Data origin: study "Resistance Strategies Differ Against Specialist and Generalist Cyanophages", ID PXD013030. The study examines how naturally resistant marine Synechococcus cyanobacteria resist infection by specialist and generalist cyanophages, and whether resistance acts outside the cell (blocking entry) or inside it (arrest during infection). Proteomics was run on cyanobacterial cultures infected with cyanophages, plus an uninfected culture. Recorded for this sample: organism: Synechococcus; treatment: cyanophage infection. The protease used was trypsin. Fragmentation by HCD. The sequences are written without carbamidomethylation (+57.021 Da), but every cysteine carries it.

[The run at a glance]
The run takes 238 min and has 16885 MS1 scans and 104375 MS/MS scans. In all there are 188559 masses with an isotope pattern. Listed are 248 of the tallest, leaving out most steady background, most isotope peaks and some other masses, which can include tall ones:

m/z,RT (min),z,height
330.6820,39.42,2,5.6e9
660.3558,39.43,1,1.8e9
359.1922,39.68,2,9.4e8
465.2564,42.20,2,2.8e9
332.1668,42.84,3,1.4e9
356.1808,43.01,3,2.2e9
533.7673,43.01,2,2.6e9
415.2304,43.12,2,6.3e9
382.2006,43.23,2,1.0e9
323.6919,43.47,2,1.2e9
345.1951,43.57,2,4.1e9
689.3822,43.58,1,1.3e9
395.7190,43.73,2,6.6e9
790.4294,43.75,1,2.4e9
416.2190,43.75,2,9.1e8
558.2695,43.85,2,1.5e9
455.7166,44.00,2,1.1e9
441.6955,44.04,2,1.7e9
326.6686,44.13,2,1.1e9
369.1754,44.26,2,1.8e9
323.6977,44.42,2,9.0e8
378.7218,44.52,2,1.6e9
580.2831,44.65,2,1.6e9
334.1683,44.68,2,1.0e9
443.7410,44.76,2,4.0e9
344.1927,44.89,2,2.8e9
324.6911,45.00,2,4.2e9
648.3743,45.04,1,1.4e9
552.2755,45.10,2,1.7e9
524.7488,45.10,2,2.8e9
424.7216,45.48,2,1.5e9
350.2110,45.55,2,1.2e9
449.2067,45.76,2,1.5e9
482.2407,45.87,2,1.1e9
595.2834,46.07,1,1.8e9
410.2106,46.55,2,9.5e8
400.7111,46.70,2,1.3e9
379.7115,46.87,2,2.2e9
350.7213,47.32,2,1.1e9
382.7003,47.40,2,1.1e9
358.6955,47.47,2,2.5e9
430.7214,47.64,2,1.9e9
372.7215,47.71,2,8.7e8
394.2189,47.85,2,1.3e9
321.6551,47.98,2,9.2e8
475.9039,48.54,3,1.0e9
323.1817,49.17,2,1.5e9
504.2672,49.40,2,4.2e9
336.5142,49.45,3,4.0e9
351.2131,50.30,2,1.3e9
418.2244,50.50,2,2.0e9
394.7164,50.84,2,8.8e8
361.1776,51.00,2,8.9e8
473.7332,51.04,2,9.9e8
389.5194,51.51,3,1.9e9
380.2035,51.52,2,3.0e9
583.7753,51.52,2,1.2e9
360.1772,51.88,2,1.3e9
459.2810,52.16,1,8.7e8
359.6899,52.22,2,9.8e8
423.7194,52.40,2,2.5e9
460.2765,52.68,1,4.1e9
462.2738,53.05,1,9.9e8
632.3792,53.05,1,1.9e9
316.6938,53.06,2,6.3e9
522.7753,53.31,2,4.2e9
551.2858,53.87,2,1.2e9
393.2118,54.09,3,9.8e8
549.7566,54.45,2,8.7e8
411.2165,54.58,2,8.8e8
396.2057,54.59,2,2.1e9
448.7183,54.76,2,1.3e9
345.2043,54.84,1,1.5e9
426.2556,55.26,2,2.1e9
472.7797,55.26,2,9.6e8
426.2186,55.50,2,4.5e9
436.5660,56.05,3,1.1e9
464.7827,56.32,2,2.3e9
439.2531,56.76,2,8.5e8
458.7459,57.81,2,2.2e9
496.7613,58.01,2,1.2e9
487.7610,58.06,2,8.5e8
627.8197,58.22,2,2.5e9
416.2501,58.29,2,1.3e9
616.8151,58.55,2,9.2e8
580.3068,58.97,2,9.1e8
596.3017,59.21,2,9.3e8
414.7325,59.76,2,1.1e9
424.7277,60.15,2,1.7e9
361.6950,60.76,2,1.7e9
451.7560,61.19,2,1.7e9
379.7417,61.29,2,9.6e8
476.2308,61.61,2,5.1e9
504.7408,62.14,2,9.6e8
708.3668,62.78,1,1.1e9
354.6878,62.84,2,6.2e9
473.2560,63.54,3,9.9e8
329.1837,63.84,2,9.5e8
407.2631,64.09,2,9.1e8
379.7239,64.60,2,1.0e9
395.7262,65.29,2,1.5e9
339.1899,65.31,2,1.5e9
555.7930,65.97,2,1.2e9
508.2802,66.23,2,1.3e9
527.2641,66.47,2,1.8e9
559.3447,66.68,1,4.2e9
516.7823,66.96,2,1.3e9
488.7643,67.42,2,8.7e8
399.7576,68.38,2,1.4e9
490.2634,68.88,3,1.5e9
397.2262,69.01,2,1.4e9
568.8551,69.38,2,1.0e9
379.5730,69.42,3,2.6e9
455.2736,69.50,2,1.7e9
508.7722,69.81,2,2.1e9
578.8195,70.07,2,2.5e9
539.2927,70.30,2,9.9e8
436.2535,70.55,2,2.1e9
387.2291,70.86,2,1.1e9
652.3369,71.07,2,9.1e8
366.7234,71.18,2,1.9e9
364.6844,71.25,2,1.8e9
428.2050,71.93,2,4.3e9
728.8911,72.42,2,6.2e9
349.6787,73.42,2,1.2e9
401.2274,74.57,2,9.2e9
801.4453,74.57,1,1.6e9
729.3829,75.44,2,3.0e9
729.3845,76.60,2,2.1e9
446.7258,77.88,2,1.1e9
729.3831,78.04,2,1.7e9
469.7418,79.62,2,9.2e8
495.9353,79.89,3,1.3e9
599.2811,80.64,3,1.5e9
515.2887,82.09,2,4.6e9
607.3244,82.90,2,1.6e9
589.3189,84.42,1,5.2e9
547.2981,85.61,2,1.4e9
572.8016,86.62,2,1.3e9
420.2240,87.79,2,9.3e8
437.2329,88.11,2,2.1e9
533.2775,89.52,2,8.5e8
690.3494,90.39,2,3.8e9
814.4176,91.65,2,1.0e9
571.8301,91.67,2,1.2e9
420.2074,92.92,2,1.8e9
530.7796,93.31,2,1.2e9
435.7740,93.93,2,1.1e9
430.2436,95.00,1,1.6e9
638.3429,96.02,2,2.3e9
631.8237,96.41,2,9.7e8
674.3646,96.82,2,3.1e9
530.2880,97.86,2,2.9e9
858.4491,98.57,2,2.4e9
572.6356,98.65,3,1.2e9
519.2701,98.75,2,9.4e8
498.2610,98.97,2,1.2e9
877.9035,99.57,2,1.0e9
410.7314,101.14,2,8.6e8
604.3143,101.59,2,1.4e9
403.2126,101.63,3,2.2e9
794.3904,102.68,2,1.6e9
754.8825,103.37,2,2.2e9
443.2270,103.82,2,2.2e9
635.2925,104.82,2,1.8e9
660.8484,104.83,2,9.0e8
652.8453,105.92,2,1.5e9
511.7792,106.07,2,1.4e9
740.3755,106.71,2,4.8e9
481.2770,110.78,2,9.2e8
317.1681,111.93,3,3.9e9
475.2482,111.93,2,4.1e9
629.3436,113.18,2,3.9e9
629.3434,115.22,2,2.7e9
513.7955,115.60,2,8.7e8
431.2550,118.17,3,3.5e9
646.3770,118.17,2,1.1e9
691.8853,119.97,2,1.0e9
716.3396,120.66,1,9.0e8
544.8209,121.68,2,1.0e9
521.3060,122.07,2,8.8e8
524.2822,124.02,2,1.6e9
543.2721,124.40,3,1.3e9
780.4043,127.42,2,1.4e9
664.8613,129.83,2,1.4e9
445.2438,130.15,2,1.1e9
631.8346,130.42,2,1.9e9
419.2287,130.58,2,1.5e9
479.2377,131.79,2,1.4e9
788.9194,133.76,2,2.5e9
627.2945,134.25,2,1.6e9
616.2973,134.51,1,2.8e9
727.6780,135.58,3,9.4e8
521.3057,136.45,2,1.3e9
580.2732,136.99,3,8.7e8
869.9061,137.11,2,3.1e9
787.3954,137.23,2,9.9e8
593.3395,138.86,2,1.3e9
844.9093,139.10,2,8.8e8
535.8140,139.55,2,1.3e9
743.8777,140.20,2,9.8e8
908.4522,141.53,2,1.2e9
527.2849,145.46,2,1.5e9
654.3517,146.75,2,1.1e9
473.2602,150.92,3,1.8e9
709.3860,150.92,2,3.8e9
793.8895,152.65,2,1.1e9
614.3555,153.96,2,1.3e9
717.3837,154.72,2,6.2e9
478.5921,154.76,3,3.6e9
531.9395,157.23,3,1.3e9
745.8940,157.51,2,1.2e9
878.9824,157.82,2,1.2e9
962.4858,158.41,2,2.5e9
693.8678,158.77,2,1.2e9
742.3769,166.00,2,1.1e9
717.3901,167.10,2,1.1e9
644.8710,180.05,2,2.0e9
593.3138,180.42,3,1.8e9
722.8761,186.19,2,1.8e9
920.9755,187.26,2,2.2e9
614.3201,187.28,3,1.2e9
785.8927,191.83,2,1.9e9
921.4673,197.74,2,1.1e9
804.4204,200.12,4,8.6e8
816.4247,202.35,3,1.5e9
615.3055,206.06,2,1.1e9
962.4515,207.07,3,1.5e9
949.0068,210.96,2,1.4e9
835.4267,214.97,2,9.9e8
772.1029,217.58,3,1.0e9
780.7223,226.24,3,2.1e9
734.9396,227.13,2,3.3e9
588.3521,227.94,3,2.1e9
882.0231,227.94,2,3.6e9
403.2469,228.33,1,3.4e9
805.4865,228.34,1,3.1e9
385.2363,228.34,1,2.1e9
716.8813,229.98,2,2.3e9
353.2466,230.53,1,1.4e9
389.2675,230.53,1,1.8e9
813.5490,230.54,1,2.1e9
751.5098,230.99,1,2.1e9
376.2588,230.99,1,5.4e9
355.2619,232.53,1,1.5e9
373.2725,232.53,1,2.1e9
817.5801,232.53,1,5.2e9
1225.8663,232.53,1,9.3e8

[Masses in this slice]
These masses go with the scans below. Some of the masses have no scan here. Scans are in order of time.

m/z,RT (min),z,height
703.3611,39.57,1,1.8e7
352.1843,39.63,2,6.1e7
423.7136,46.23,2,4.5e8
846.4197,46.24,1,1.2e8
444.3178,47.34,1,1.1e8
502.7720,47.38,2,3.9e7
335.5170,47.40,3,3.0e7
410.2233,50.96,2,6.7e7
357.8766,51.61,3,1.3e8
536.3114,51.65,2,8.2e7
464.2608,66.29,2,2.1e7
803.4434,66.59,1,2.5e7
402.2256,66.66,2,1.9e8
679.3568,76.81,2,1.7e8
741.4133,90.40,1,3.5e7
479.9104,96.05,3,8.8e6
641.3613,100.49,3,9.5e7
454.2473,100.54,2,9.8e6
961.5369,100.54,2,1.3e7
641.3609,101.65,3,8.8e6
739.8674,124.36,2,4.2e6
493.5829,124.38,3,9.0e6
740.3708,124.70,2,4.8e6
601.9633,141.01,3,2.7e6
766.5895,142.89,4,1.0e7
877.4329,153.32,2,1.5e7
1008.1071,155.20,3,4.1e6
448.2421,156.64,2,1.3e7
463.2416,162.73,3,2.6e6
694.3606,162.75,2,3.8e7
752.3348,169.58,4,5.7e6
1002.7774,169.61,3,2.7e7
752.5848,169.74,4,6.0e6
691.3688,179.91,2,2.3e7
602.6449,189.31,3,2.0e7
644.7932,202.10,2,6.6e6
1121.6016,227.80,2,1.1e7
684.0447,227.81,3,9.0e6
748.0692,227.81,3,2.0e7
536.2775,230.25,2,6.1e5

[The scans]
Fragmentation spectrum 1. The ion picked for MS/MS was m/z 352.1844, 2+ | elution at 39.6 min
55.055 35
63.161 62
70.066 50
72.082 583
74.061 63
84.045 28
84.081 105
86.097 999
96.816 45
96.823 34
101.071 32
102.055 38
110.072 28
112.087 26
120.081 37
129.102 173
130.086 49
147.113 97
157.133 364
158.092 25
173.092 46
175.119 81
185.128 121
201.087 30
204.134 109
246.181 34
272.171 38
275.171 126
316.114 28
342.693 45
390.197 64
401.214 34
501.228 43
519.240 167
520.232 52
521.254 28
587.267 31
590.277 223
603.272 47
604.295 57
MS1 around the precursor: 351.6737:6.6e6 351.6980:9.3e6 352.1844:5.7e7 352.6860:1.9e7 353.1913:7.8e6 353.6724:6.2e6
Possible sequences: {"LAEDAGK": "almost certain"}
Fragment assignments:
ion	m/z
y1	147.113
y2	204.134
y3	275.171
y4	390.197
y5	519.240
y6	590.277
b2	185.128
y1-H2O	129.102
y1-NH3	130.086
y5-H2O	501.228
a2	157.133
int(AE-CO)	173.092
int(AE)	201.087
int(AED)	316.114
Imm-E-H2O	84.045
Imm-K-NH3	84.081
Imm-L/I	86.097
Imm-E	102.055

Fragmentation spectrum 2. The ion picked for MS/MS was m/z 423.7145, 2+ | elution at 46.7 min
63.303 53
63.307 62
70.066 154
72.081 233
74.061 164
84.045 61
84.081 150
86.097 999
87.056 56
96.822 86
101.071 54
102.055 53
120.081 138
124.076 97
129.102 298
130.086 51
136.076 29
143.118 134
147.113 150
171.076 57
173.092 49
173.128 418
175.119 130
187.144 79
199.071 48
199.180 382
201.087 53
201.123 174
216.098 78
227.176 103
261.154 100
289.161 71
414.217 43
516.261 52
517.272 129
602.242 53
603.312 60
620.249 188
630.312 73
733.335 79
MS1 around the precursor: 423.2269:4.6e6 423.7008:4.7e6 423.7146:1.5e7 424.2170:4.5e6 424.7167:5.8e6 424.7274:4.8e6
Possible sequences: {"LLEDDNK": "almost certain"}
Fragment assignments:
ion	m/z
y1	147.113
y2	261.154
y5	620.249
y6	733.335
b2	227.176
y1-H2O	129.102
y1-NH3	130.086
y5-H2O	602.242
a2	199.180
Imm-E-H2O	84.045
Imm-K-NH3	84.081
Imm-L/I	86.097
Imm-N	87.056
Imm-E	102.055

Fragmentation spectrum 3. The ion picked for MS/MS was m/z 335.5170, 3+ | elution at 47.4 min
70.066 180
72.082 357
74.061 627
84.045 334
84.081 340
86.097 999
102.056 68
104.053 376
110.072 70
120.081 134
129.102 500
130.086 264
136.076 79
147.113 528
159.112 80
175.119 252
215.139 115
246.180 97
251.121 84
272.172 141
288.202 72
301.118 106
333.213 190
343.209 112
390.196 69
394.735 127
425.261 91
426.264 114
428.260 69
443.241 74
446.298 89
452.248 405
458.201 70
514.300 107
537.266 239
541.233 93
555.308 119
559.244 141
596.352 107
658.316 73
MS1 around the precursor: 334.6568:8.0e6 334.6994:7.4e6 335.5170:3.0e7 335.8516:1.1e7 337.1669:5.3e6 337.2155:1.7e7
Possible sequences: {"TDRGELSVK": "almost certain"}
Fragment assignments:
ion	m/z
y1	147.113
y1^2+	74.061
y2	246.180
y3	333.213
y4	446.298
y7^2+	394.735
y8^2+	452.248
b5	559.244
y1-H2O	129.102
y1-NH3	130.086
y4-NH3^2+	215.139
y8-H2O^2+	443.241
b5-H2O	541.233
int(DRGE)	458.201
Imm-V	72.082
Imm-E-H2O	84.045
Imm-K-NH3	84.081
Imm-L/I	86.097
Imm-E	102.056

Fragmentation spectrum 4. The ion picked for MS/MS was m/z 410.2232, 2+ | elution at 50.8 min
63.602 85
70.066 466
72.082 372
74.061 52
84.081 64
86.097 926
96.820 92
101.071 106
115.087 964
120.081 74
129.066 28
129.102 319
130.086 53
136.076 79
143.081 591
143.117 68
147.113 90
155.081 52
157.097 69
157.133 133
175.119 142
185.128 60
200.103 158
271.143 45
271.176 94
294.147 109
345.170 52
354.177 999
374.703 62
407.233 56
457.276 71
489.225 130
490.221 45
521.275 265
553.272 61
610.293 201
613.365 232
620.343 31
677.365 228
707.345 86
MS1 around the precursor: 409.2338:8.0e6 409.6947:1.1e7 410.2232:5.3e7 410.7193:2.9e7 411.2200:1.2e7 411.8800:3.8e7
Possible sequences: {"AAGVNLM[Oxidation]K": "almost certain"}
Fragment assignments:
ion	m/z
y1	147.113
y2	294.147
y3	407.233
y4	521.275
y5	620.343
y6	677.365
y7^2+	374.703
b2	143.081
b3	200.103
y1-H2O	129.102
y1-NH3	130.086
y4-CH4SO	457.276
y6-CH4SO	613.365
a2	115.087
int(AG-CO)	101.071
int(AG)	129.066
int(GV)	157.097
Imm-V	72.082
Imm-K-NH3	84.081
Imm-L/I	86.097

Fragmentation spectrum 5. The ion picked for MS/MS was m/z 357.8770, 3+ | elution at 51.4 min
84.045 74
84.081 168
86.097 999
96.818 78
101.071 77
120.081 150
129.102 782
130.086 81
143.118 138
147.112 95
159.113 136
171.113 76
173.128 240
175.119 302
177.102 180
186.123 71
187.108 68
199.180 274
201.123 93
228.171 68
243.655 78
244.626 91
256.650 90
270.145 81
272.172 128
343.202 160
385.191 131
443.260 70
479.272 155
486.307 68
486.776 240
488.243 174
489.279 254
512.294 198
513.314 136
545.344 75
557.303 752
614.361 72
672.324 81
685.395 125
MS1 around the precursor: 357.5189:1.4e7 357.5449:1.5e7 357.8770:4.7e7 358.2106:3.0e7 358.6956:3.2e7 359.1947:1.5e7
Possible sequences: {"VSTVKPLGDR": "almost certain"}
Fragment assignments:
ion	m/z
y1	175.119
y5	557.303
y6	685.395
y6^2+	343.202
y8^2+	443.260
y9^2+	486.776
b2	187.108
b3-H2O	270.145
a2	159.113
int(LG-CO)	143.118
int(LG)	171.113
int(TV-CO)	173.128
int(TV)	201.123
int(VK)	228.171
Imm-K-NH3	84.081
Imm-L/I	86.097

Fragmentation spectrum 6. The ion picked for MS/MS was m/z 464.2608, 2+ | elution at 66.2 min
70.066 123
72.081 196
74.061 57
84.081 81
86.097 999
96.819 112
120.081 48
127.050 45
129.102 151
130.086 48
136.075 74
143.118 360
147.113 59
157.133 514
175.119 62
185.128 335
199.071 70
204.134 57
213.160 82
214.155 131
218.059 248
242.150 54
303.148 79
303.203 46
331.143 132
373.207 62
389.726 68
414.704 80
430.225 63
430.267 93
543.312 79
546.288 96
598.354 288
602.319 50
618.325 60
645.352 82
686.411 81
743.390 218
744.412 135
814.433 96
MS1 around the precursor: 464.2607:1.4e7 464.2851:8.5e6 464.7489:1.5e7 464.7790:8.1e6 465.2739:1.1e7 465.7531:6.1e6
Possible sequences: {"LAAELGPEK": "almost certain"}
Fragment assignments:
ion	m/z
y1	147.113
y3	373.207
y4	430.225
y5	543.312
y7	743.390
y8	814.433
b2	185.128
y1-H2O	129.102
y1-NH3	130.086
a2	157.133
Imm-P	70.066
Imm-K-NH3	84.081
Imm-L/I	86.097

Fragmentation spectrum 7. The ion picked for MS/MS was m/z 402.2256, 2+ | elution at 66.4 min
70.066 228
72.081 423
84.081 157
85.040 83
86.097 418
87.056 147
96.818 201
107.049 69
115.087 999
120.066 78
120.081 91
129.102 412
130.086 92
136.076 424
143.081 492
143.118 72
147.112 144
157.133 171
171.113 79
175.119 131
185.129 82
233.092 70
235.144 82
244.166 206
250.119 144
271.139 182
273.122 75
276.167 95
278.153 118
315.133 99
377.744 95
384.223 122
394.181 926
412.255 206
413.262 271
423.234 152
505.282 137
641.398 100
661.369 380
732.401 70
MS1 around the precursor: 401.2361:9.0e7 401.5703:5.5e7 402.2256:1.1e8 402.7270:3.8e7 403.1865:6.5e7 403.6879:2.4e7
Against scan 4, the neutral mass is about 16.00 Da lighter. Shared peaks include that scan's b2 and y1. Moved by the same mass: that scan's y2 to 278.153, y4 to 505.282, y6 to 661.369.
Possible sequences: {"AAGVNLMK": "almost certain"}
Fragment assignments:
ion	m/z
y1	147.112
y2	278.153
y4	505.282
y6	661.369
y7	732.401
b2	143.081
y1-H2O	129.102
y1-NH3	130.086
a2	115.087
int(GVN)	271.139
int(GVNL)	384.223
Imm-V	72.081
Imm-K-NH3	84.081
Imm-L/I	86.097
Imm-N	87.056

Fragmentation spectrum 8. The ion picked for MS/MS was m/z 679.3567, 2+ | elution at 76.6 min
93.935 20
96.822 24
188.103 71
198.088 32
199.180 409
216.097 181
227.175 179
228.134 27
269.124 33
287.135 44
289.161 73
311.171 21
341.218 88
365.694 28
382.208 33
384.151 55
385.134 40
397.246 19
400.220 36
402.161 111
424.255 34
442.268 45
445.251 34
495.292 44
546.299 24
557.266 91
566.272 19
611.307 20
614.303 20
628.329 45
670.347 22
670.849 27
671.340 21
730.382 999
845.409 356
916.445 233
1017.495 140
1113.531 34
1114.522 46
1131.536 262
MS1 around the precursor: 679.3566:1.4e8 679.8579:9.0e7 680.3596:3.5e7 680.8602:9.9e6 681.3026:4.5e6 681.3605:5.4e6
Possible sequences: {"LINTADPSTGVGGR": "almost certain"}
Fragment assignments:
ion	m/z
y3	289.161
y5	445.251
y6	546.299
y8	730.382
y8^2+	365.694
y9	845.409
y10	916.445
y11	1017.495
y12	1131.536
y12^2+	566.272
b2	227.175
b3	341.218
b4	442.268
b6	628.329
y12-H2O	1113.531
y12-H2O^2+	557.266
y13-NH3^2+	614.303
b4-H2O	424.255
b5-H2O	495.292
b6-NH3	611.307
a2	199.180
precursor-H2O^2+	670.347
precursor-NH3^2+	670.849
int(NT-CO)	188.103
int(NT-H2O)	198.088
int(NT)	216.097
int(IN)	228.134
int(NTA-H2O)	269.124
int(NTA)	287.135
int(INTA)	400.220
int(NTAD)	402.161

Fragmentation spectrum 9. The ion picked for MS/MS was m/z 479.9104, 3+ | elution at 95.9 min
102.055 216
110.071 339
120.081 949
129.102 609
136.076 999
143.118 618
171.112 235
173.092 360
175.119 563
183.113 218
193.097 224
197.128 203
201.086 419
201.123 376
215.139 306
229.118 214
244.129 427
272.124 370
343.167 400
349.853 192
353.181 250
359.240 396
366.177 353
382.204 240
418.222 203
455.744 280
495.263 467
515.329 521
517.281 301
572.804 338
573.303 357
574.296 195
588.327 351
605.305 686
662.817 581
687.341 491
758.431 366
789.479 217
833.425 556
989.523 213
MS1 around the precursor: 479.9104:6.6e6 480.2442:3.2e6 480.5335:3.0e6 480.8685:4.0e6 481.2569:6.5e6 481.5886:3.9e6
Possible sequences: {"LDGYGVCQELRK": "highly likely"}
Fragment assignments:
ion	m/z
y6	833.425
y8	989.523
y8^2+	495.263
y11^2+	662.817
b2	229.118
b6	605.305
y1-H2O	129.102
a2	201.123
Imm-E	102.055
Imm-Y	136.076

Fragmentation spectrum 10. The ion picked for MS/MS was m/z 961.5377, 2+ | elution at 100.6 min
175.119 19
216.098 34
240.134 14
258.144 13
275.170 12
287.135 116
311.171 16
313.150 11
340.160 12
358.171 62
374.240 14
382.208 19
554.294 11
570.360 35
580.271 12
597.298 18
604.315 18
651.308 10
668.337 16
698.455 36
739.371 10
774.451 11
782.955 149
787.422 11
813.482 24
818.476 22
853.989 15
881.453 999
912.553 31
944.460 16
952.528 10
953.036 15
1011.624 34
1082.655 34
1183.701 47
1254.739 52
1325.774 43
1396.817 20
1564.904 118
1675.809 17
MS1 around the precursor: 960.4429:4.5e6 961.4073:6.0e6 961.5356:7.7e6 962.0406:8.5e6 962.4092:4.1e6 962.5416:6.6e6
Possible sequences: {"TNAAPAAAATAVVDKPVVQK": "almost certain"}
Fragment assignments:
ion	m/z
y2	275.170
y3	374.240
y5	570.360
y6	698.455
y7	813.482
y8	912.553
y9	1011.624
y10	1082.655
y11	1183.701
y12	1254.739
y13	1325.774
y14	1396.817
y16	1564.904
y16^2+	782.955
y17^2+	818.476
y18^2+	853.989
b2	216.098
b3	287.135
b4	358.171
b7	597.298
b8	668.337
b9	739.371
y2-NH3	258.144
b4-H2O	340.160
b7-NH3	580.271
b8-NH3	651.308
precursor-H2O^2+	952.528
int(AAP)	240.134
int(AAPA)	311.171
int(PAAAA)	382.208
precursor-H2O^2+ isotope	953.036

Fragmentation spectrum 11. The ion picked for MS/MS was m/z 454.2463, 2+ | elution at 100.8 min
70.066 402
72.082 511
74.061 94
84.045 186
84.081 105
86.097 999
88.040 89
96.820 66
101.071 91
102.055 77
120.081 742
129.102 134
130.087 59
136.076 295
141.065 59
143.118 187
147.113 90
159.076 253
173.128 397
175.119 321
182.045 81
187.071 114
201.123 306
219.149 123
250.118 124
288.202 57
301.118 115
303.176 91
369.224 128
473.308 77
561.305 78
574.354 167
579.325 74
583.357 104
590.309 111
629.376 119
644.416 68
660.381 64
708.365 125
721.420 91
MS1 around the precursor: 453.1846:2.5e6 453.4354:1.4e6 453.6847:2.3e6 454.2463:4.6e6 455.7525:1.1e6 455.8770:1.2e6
Possible sequences: no peptide assigned

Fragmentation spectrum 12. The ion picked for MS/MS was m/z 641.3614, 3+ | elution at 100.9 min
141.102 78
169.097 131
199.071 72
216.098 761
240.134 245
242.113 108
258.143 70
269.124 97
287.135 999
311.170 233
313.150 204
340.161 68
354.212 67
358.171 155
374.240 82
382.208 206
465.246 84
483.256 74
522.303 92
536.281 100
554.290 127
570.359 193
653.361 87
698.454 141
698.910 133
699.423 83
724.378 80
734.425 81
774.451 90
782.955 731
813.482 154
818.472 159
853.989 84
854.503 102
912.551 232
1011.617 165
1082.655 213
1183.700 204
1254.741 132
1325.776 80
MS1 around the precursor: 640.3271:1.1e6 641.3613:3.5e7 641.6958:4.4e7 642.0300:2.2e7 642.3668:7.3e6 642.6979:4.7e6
Same neutral mass as scan 10, at another charge and at about the same time. Shared peaks include scan 10's y9, y10, y11, y12, y13, y16^2+, y17^2+ and y18^2+.
Possible sequences: {"TNAAPAAAATAVVDKPVVQK": "almost certain"}
Fragment assignments:
ion	m/z
y3	374.240
y5	570.359
y6	698.454
y7	813.482
y8	912.551
y9	1011.617
y10	1082.655
y11	1183.700
y12	1254.741
y13	1325.776
y14^2+	698.910
y15^2+	734.425
y16^2+	782.955
y17^2+	818.472
y18^2+	853.989
b2	216.098
b3	287.135
b4	358.171
y2-NH3	258.143
b2-NH3	199.071
b3-H2O	269.124
b4-H2O	340.161
int(AP-CO)	141.102
int(AP)	169.097
int(AAP)	240.134
int(AAPA)	311.170
int(PAAAA)	382.208
int(PAAAAT)	483.256

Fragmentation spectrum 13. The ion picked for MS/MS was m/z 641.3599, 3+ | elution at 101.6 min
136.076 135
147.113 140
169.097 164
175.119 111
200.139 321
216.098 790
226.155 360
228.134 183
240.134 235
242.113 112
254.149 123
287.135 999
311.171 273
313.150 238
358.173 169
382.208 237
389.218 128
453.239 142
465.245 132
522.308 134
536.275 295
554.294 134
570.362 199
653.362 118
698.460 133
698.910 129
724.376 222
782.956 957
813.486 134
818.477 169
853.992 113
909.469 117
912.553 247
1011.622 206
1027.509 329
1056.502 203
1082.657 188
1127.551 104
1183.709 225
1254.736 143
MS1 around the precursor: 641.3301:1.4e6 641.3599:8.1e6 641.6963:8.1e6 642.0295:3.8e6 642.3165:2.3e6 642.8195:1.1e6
The same neutral mass as scan 10, in a different charge state. The peaks in common include scan 10's y8, y9, y10, y11, y12, y16^2+, y17^2+ and y18^2+.
Possible sequences: {"TNAAPAAAATAVVDKPVVQK": "almost certain"}
Fragment assignments:
ion	m/z
y1	147.113
y5	570.362
y6	698.460
y7	813.486
y8	912.553
y9	1011.622
y10	1082.657
y11	1183.709
y12	1254.736
y14^2+	698.910
y16^2+	782.956
y17^2+	818.477
y18^2+	853.992
b2	216.098
b3	287.135
b4	358.173
int(AP)	169.097
int(VQ-CO)	200.139
int(KP)	226.155
int(VQ)	228.134
int(AAP)	240.134
int(AAPA)	311.171
int(PAAAA)	382.208

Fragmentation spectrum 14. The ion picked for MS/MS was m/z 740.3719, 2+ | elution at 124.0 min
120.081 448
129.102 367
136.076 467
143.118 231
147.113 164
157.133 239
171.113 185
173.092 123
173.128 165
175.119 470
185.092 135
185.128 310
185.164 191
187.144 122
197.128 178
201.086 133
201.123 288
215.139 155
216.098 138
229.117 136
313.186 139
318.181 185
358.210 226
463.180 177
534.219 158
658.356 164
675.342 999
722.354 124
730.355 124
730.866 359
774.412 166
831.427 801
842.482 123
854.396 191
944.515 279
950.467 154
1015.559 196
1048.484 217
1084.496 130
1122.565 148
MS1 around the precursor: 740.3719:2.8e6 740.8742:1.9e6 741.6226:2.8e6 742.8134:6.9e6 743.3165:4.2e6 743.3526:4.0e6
Possible sequences: {"ETYAALGVPTGSASR": "more likely than not"}
Fragment assignments:
ion	m/z
y1	175.119
y7	675.342
y8	774.412
y9	831.427
y10	944.515
y11	1015.559
int(GSA)	216.098
int(AALG)	313.186
Imm-Y	136.076

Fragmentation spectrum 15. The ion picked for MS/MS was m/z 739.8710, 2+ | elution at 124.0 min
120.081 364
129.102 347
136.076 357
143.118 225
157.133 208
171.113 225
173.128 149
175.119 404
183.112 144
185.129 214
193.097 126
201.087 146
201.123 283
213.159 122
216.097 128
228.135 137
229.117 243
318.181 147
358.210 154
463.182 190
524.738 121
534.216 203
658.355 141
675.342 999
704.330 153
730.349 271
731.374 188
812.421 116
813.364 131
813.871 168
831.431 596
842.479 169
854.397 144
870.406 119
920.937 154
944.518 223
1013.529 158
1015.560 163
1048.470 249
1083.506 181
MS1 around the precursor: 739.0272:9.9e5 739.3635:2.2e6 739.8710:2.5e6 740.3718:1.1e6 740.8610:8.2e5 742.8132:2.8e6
Possible sequences: {"FGLIGHSTSFDAAR": "highly likely"}
Fragment assignments:
ion	m/z
y1	175.119
y8	854.397
y10	1048.470
y10^2+	524.738
b3	318.181
Imm-F	120.081

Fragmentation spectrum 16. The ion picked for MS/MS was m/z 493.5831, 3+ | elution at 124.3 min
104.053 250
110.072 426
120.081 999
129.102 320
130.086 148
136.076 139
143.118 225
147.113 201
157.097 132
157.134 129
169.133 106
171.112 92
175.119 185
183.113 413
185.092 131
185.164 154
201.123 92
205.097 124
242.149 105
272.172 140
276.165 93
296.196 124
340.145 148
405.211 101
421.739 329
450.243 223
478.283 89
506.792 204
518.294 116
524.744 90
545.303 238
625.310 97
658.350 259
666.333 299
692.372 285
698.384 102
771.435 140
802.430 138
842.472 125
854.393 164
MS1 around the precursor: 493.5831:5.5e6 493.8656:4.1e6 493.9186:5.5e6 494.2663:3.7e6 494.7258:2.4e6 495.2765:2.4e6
Same neutral mass as scan 15, in a different charge state and at about the same time. The peaks in common include that scan's y1, y8 and y10^2+.
Possible sequences: {"FGLIGHSTSFDAAR": "highly likely"}
Fragment assignments:
ion	m/z
y1	175.119
y8	854.393
y10^2+	524.744
b2	205.097
Imm-H	110.072
Imm-F	120.081

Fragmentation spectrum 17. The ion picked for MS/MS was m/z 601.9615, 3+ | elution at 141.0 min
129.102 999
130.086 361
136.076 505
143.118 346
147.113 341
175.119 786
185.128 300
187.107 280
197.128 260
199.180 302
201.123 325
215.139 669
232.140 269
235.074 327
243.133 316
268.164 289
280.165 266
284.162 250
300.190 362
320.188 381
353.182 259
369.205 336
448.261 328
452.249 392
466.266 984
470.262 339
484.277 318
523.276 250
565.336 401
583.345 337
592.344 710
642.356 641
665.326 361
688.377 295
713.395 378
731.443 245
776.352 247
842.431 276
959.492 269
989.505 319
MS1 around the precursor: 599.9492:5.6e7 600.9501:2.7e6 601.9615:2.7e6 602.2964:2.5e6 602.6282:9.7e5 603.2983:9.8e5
Possible sequences: {"M[Oxidation]SALAVDTEAM[Oxidation]GLIHGR": "highly likely"}
Fragment assignments:
ion	m/z
y1	175.119
y2	232.140
y3	369.205
b2	235.074

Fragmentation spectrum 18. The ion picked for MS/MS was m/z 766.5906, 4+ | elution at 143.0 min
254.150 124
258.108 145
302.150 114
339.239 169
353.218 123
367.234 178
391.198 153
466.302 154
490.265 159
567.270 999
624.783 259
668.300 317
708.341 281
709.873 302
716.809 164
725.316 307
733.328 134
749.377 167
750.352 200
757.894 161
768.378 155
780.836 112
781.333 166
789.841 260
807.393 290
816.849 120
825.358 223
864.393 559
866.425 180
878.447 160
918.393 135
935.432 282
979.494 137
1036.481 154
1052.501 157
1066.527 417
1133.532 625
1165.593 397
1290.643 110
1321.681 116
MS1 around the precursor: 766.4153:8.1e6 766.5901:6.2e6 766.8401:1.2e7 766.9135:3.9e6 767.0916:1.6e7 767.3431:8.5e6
Possible sequences: no confident match

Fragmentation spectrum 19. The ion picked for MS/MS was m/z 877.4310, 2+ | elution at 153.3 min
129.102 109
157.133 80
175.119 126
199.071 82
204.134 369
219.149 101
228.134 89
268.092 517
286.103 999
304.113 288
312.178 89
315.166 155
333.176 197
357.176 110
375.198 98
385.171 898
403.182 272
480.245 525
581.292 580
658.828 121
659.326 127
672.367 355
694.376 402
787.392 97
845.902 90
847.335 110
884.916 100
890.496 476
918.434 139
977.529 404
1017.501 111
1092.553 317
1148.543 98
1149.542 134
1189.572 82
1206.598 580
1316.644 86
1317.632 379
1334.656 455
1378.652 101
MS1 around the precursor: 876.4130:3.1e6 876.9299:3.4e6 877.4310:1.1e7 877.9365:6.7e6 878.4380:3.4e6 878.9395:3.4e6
Possible sequences: {"FVQTQMVMDPSALER isolated at M+2": "highly likely"}
Fragment assignments:
ion	m/z
y1	175.119
y6	672.367
y7	787.392
y8	918.434
y9	1017.501
y10	1148.543
b3	375.198
a2	219.149
y10 isotope	1149.542

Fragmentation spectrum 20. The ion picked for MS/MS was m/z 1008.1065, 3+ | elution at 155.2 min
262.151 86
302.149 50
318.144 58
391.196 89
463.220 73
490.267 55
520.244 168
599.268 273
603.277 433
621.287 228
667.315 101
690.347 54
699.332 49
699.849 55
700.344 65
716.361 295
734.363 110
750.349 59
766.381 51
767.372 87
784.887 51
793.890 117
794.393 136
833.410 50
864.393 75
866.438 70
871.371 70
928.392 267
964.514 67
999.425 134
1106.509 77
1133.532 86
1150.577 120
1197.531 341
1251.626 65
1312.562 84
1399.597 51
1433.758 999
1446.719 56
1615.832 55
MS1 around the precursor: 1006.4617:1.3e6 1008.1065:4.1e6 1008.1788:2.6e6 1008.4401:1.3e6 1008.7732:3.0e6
Possible sequences: {"FTAAVNYVADAGEAENSDPTAGGM[Oxidation]FGSNSR": "highly likely"}
Fragment assignments:
ion	m/z
y2	262.151
y4	463.220
y5	520.244
y6	667.315
y8	871.371
y9	928.392
y10	999.425
y12	1197.531
y12^2+	599.268
y13	1312.562
y14	1399.597
b4	391.196
b5	490.267
b7	767.372
b8	866.438
y9-CH4SO	864.393
y12-CH4SO	1133.532
b3-H2O	302.149
b7-NH3	750.349
b11-NH3	1106.509

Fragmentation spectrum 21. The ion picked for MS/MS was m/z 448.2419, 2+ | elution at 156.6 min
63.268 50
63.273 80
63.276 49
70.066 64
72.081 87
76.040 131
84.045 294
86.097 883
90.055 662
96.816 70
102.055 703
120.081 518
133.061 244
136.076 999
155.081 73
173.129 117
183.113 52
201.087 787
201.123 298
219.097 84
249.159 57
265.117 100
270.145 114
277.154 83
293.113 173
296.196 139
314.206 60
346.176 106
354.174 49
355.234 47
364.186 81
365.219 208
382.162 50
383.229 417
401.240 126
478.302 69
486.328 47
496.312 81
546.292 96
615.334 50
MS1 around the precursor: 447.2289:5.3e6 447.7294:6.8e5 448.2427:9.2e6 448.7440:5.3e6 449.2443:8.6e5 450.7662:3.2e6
Possible sequences: {"LSISLYEA": "highly likely"}
Fragment assignments:
ion	m/z
y1	90.055
y2	219.097
y3	382.162
b2	201.123
b3	314.206
b4	401.240
y2-H2O	201.087
b2-H2O	183.113
b3-H2O	296.196
b4-H2O	383.229
b5-H2O	496.312
a2	173.129
int(LY-CO)	249.159
int(YE-CO)	265.117
int(LY)	277.154
int(YE)	293.113
int(SLY-H2O)	346.176
int(SLY)	364.186
Imm-E-H2O	84.045
Imm-L/I	86.097
Imm-E	102.055
Imm-Y	136.076

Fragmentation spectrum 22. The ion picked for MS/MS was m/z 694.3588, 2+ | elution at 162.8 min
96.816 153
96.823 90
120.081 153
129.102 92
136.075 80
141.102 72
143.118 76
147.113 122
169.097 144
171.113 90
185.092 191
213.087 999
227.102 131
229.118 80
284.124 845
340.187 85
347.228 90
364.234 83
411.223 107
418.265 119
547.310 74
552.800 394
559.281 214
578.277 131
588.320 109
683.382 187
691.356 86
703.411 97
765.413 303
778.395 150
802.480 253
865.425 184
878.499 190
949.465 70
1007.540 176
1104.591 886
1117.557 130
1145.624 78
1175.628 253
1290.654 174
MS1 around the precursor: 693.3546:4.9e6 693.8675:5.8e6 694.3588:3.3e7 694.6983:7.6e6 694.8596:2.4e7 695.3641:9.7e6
Possible sequences: {"PDAPELAFEASLK": "almost certain"}
Fragment assignments:
ion	m/z
y1	147.113
y3	347.228
y4	418.265
y5	547.310
y7	765.413
y8	878.499
y9	1007.540
y10	1104.591
y10^2+	552.800
y11	1175.628
y11^2+	588.320
y12	1290.654
b2	213.087
b3	284.124
y1-H2O	129.102
a2	185.092
int(AP-CO)	141.102
int(AP)	169.097
int(PE)	227.102
int(PEL)	340.187
int(APEL)	411.223
Imm-F	120.081

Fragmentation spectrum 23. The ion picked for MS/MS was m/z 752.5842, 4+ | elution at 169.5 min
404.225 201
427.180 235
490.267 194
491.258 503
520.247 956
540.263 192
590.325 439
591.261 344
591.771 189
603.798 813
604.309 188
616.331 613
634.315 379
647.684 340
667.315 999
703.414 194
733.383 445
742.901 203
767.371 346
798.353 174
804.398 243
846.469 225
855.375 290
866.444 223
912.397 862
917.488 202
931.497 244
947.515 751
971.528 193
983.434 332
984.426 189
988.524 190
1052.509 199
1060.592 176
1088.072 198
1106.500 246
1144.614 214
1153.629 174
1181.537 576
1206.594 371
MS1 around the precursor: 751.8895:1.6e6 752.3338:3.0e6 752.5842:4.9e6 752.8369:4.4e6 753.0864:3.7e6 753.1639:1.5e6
Possible sequences: {"FTAAVNYVADAGEAENSDPTAGGMFGSNSR isolated at M+1": "highly likely"}
Fragment assignments:
ion	m/z
y5	520.247
y6	667.315
y7	798.353
y8	855.375
y9	912.397
y10	983.434
y12	1181.537
b5	490.267
b6	604.309
b7	767.371
b8	866.444
b10	1052.509

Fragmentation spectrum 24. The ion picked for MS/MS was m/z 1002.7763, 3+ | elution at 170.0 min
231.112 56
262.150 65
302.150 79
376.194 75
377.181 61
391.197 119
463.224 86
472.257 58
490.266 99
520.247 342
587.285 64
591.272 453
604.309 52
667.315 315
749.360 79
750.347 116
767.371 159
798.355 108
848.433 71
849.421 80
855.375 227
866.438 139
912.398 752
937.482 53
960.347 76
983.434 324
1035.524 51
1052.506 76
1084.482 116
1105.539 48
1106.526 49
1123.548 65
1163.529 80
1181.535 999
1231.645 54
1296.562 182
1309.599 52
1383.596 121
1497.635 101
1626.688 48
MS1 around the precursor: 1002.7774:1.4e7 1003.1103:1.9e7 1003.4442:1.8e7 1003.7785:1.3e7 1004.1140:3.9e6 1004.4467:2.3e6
Compared with scan 20, the neutral mass is about 15.99 Da lighter. Shared peaks include that scan's b4, b5, b7, b8, y2, y4, y5 and y6. Moved by the same mass, divided by the ion's charge: scan 20's y8 to 855.375, y9 to 912.398, y10 to 983.434, y12 to 1181.535, y12^2+ to 591.272.
Possible sequences: {"FTAAVNYVADAGEAENSDPTAGGMFGSNSR": "almost certain"}
Fragment assignments:
ion	m/z
y2	262.150
y3	376.194
y4	463.224
y5	520.247
y6	667.315
y7	798.355
y8	855.375
y9	912.398
y10	983.434
y11	1084.482
y12	1181.535
y12^2+	591.272
y13	1296.562
y14	1383.596
y15	1497.635
y16	1626.688
b4	391.197
b5	490.266
b6	604.309
b7	767.371
b8	866.438
b9	937.482
b10	1052.506
b11	1123.548
b13	1309.599
b2-H2O	231.112
b3-H2O	302.150
b5-H2O	472.257
b6-NH3	587.285
b7-H2O	749.360
b7-NH3	750.347
b8-H2O	848.433
b11-H2O	1105.539
b12-NH3	1163.529
int(VNY)	377.181

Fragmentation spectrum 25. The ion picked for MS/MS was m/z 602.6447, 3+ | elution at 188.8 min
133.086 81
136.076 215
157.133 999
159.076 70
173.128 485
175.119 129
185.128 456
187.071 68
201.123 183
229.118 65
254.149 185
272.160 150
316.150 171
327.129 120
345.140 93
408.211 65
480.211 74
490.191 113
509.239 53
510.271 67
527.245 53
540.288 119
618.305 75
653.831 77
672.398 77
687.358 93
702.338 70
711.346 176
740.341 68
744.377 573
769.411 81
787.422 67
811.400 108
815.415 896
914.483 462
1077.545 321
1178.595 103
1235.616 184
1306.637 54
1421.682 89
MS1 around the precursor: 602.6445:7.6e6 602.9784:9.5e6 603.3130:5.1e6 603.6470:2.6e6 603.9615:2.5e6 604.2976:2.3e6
Possible sequences: {"ALSIDAGTYVAGFS[Formyl]HLR": "highly likely"}
Fragment assignments:
ion	m/z
y1	175.119
y4	540.288
y5	687.358
y6	744.377
y7	815.415
y7^2+	408.211
y8	914.483
y9	1077.545
y10	1178.595
y11	1235.616
y11^2+	618.305
y12^2+	653.831
y13	1421.682
y13^2+	711.346
y15^2+	811.400
b2	185.128
b3	272.160
y13-H2O^2+	702.338
b3-H2O	254.149
a2	157.133
int(GT)	159.076
int(LS-CO)	173.128
int(DA)	187.071
int(LS)	201.123
int(ID)	229.118
int(SID)	316.150
int(DAGT)	345.140
Imm-Y	136.076

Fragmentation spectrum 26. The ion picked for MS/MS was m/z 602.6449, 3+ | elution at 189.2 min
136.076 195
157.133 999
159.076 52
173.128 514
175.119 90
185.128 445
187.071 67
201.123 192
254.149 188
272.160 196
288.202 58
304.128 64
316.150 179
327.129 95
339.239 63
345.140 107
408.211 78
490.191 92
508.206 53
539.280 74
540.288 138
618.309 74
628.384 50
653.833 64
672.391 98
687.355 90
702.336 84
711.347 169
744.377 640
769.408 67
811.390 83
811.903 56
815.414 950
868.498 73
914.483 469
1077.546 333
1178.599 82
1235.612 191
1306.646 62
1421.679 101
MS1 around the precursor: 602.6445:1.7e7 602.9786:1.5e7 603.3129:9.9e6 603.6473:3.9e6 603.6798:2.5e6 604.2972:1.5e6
The same precursor as scan 25 and at about the same time. Shared peaks include scan 25's y8, y9, y10, y11, y11^2+, y12^2+, y13 and y13^2+.
Possible sequences: {"ALSIDAGTYVAGFS[Formyl]HLR": "highly likely"}
Fragment assignments:
ion	m/z
y1	175.119
y2	288.202
y4	540.288
y5	687.355
y6	744.377
y7	815.414
y7^2+	408.211
y8	914.483
y9	1077.546
y9^2+	539.280
y10	1178.599
y11	1235.612
y11^2+	618.309
y12	1306.646
y12^2+	653.833
y13	1421.679
y13^2+	711.347
b2	185.128
b3	272.160
y13-H2O^2+	702.336
b3-H2O	254.149
a2	157.133
int(GT)	159.076
int(LS-CO)	173.128
int(DA)	187.071
int(LS)	201.123
int(SID)	316.150
int(DAGT)	345.140
Imm-Y	136.076

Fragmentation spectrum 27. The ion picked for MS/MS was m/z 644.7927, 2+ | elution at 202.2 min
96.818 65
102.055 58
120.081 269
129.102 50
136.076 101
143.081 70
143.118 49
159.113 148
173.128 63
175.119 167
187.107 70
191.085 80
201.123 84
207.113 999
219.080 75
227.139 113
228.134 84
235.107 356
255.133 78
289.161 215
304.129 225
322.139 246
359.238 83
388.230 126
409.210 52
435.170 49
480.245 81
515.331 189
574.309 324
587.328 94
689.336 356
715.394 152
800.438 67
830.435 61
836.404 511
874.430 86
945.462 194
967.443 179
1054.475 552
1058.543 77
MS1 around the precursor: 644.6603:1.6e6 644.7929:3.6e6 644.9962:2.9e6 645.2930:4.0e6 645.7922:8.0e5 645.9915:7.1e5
Possible sequences: {"SFSMFDWVGGR": "almost certain"}
Fragment assignments:
ion	m/z
y1	175.119
y3	289.161
y4	388.230
y5	574.309
y6	689.336
y7	836.404
y8	967.443
y9	1054.475
b2	235.107
b3	322.139
b3-H2O	304.129
b4-H2O	435.170
a2	207.113
int(SM-CO)	191.085
int(SM)	219.080
Imm-F	120.081

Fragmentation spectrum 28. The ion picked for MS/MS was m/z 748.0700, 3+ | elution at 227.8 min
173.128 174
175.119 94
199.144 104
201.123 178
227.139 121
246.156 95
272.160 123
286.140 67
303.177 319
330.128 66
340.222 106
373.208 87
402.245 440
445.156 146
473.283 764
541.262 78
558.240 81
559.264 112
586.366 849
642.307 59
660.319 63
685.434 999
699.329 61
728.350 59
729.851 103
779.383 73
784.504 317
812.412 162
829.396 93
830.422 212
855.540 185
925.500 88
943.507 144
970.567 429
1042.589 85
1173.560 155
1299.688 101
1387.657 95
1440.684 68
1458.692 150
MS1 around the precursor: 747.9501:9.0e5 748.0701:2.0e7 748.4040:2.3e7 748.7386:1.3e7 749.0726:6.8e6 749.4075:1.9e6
Possible sequences: {"SLATGETGLIDDVDAVVLAVGAR": "almost certain"}
Fragment assignments:
ion	m/z
y1	175.119
y2	246.156
y3	303.177
y4	402.245
y5	473.283
y6	586.366
y7	685.434
y8	784.504
y9	855.540
y10	970.567
y13	1299.688
b2	201.123
b3	272.160
b4	373.208
b7	660.319
b9	830.422
b10	943.507
b12	1173.560
b14	1387.657
b15	1458.692
b6-H2O	541.262
b7-H2O	642.307
b8-H2O	699.329
b9-H2O	812.412
b10-H2O	925.500
b15-H2O	1440.684
a2	173.128
int(VV)	199.144
int(VDA)	286.140
int(DDV)	330.128
int(DDVD)	445.156

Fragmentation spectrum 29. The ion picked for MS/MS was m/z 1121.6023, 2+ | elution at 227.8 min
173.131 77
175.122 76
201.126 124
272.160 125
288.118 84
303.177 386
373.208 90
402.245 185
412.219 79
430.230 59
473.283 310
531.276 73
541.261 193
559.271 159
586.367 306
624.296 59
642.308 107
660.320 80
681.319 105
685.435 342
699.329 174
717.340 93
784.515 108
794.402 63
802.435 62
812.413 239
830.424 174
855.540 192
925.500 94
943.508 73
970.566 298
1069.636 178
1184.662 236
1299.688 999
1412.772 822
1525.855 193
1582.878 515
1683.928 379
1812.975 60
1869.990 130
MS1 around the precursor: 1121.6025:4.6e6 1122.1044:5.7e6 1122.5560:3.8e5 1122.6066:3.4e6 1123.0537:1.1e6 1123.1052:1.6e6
Same neutral mass as scan 28, in a different charge state and at about the same time. The peaks in common include scan 28's y3, y4, y5, y6, y7, y9, y10 and y13.
Possible sequences: {"SLATGETGLIDDVDAVVLAVGAR": "almost certain"}
Fragment assignments:
ion	m/z
y3	303.177
y4	402.245
y5	473.283
y6	586.367
y7	685.435
y9	855.540
y10	970.566
y11	1069.636
y12	1184.662
y13	1299.688
y14	1412.772
y15	1525.855
y16	1582.878
y17	1683.928
y18	1812.975
y19	1869.990
b3	272.160
b4	373.208
b5	430.230
b6	559.271
b7	660.320
b8	717.340
b9	830.424
b10	943.508
b5-H2O	412.219
b6-H2O	541.261
b7-H2O	642.308
b8-H2O	699.329
b9-H2O	812.413
b10-H2O	925.500
a6	531.276
a9	802.435
int(TGE)	288.118

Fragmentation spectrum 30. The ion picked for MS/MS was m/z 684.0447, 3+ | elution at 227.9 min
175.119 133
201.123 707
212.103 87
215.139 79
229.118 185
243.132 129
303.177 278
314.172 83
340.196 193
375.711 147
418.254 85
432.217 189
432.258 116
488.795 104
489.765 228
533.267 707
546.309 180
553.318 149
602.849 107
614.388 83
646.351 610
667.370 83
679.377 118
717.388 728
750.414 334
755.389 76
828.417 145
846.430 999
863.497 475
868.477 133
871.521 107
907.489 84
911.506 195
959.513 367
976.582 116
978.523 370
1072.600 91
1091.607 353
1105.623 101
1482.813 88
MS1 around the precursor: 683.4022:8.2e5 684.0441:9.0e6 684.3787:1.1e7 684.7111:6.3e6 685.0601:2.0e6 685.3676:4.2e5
Possible sequences: {"DIPNKPIEALIEALTEQR": "almost certain"}
Fragment assignments:
ion	m/z
y1	175.119
y2	303.177
y3	432.217
y4	533.267
y5	646.351
y6	717.388
y7	846.430
y8	959.513
y9	1072.600
y13	1482.813
y16^2+	911.506
b2	229.118
b8	907.489
b9	978.523
b9^2+	489.765
b10	1091.607
b10^2+	546.309
b11^2+	602.849
b12^2+	667.370
y7-H2O	828.417
a2	201.123
int(PN)	212.103
int(LT)	215.139
int(IE)	243.132
int(IEA)	314.172
int(PNK)	340.196
int(PNKPIE)	679.377

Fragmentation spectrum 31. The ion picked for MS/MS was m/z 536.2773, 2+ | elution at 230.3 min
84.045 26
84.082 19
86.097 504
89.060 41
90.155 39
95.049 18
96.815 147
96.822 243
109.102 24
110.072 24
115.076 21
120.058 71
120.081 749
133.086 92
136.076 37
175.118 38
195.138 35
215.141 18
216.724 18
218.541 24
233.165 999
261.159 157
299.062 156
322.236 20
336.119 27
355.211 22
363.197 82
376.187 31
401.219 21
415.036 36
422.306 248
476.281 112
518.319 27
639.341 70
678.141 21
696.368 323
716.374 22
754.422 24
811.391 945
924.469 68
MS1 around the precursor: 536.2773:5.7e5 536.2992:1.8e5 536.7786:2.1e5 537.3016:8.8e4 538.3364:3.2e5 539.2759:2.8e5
Possible sequences: {"FIDGYLSTR": "almost certain"}
Fragment assignments:
ion	m/z
y1	175.118
y3	363.197
y4	476.281
y5	639.341
y6	696.368
y7	811.391
y8	924.469
b2	261.159
b3	376.187
a2	233.165
int(DGY)	336.119
Imm-L/I	86.097
Imm-F	120.081
Imm-Y	136.076

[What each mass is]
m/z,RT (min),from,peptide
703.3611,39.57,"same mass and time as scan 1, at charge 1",LAEDAGK
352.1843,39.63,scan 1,LAEDAGK
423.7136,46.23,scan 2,LLEDDNK
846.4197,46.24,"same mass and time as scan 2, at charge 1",LLEDDNK
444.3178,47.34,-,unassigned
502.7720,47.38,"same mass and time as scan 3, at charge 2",TDRGELSVK
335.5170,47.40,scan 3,TDRGELSVK
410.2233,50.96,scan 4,AAGVNLM[Oxidation]K
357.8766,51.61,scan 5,VSTVKPLGDR
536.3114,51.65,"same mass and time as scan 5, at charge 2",VSTVKPLGDR
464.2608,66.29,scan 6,LAAELGPEK
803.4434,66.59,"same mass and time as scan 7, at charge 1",AAGVNLMK
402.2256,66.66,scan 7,AAGVNLMK
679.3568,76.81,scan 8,LINTADPSTGVGGR
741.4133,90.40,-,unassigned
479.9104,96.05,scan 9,LDGYGVCQELRK
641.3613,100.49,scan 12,TNAAPAAAATAVVDKPVVQK
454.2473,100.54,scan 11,unassigned
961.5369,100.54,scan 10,TNAAPAAAATAVVDKPVVQK
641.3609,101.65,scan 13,TNAAPAAAATAVVDKPVVQK
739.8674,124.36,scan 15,FGLIGHSTSFDAAR
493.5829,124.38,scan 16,FGLIGHSTSFDAAR
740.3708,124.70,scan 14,ETYAALGVPTGSASR (uncertain)
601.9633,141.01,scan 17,M[Oxidation]SALAVDTEAM[Oxidation]GLIHGR
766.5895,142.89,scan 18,unassigned
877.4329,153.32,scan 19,FVQTQMVMDPSALER isolated at M+2
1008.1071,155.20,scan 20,FTAAVNYVADAGEAENSDPTAGGM[Oxidation]FGSNSR
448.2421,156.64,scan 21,LSISLYEA
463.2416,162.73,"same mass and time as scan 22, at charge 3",PDAPELAFEASLK
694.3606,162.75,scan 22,PDAPELAFEASLK
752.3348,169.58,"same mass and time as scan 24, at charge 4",FTAAVNYVADAGEAENSDPTAGGMFGSNSR
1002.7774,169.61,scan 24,FTAAVNYVADAGEAENSDPTAGGMFGSNSR
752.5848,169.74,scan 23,FTAAVNYVADAGEAENSDPTAGGMFGSNSR isolated at M+1
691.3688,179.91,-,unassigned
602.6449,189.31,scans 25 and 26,ALSIDAGTYVAGFS[Formyl]HLR
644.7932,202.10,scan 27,SFSMFDWVGGR
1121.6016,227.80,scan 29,SLATGETGLIDDVDAVVLAVGAR
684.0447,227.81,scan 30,DIPNKPIEALIEALTEQR
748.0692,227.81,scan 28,SLATGETGLIDDVDAVVLAVGAR
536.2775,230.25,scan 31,FIDGYLSTR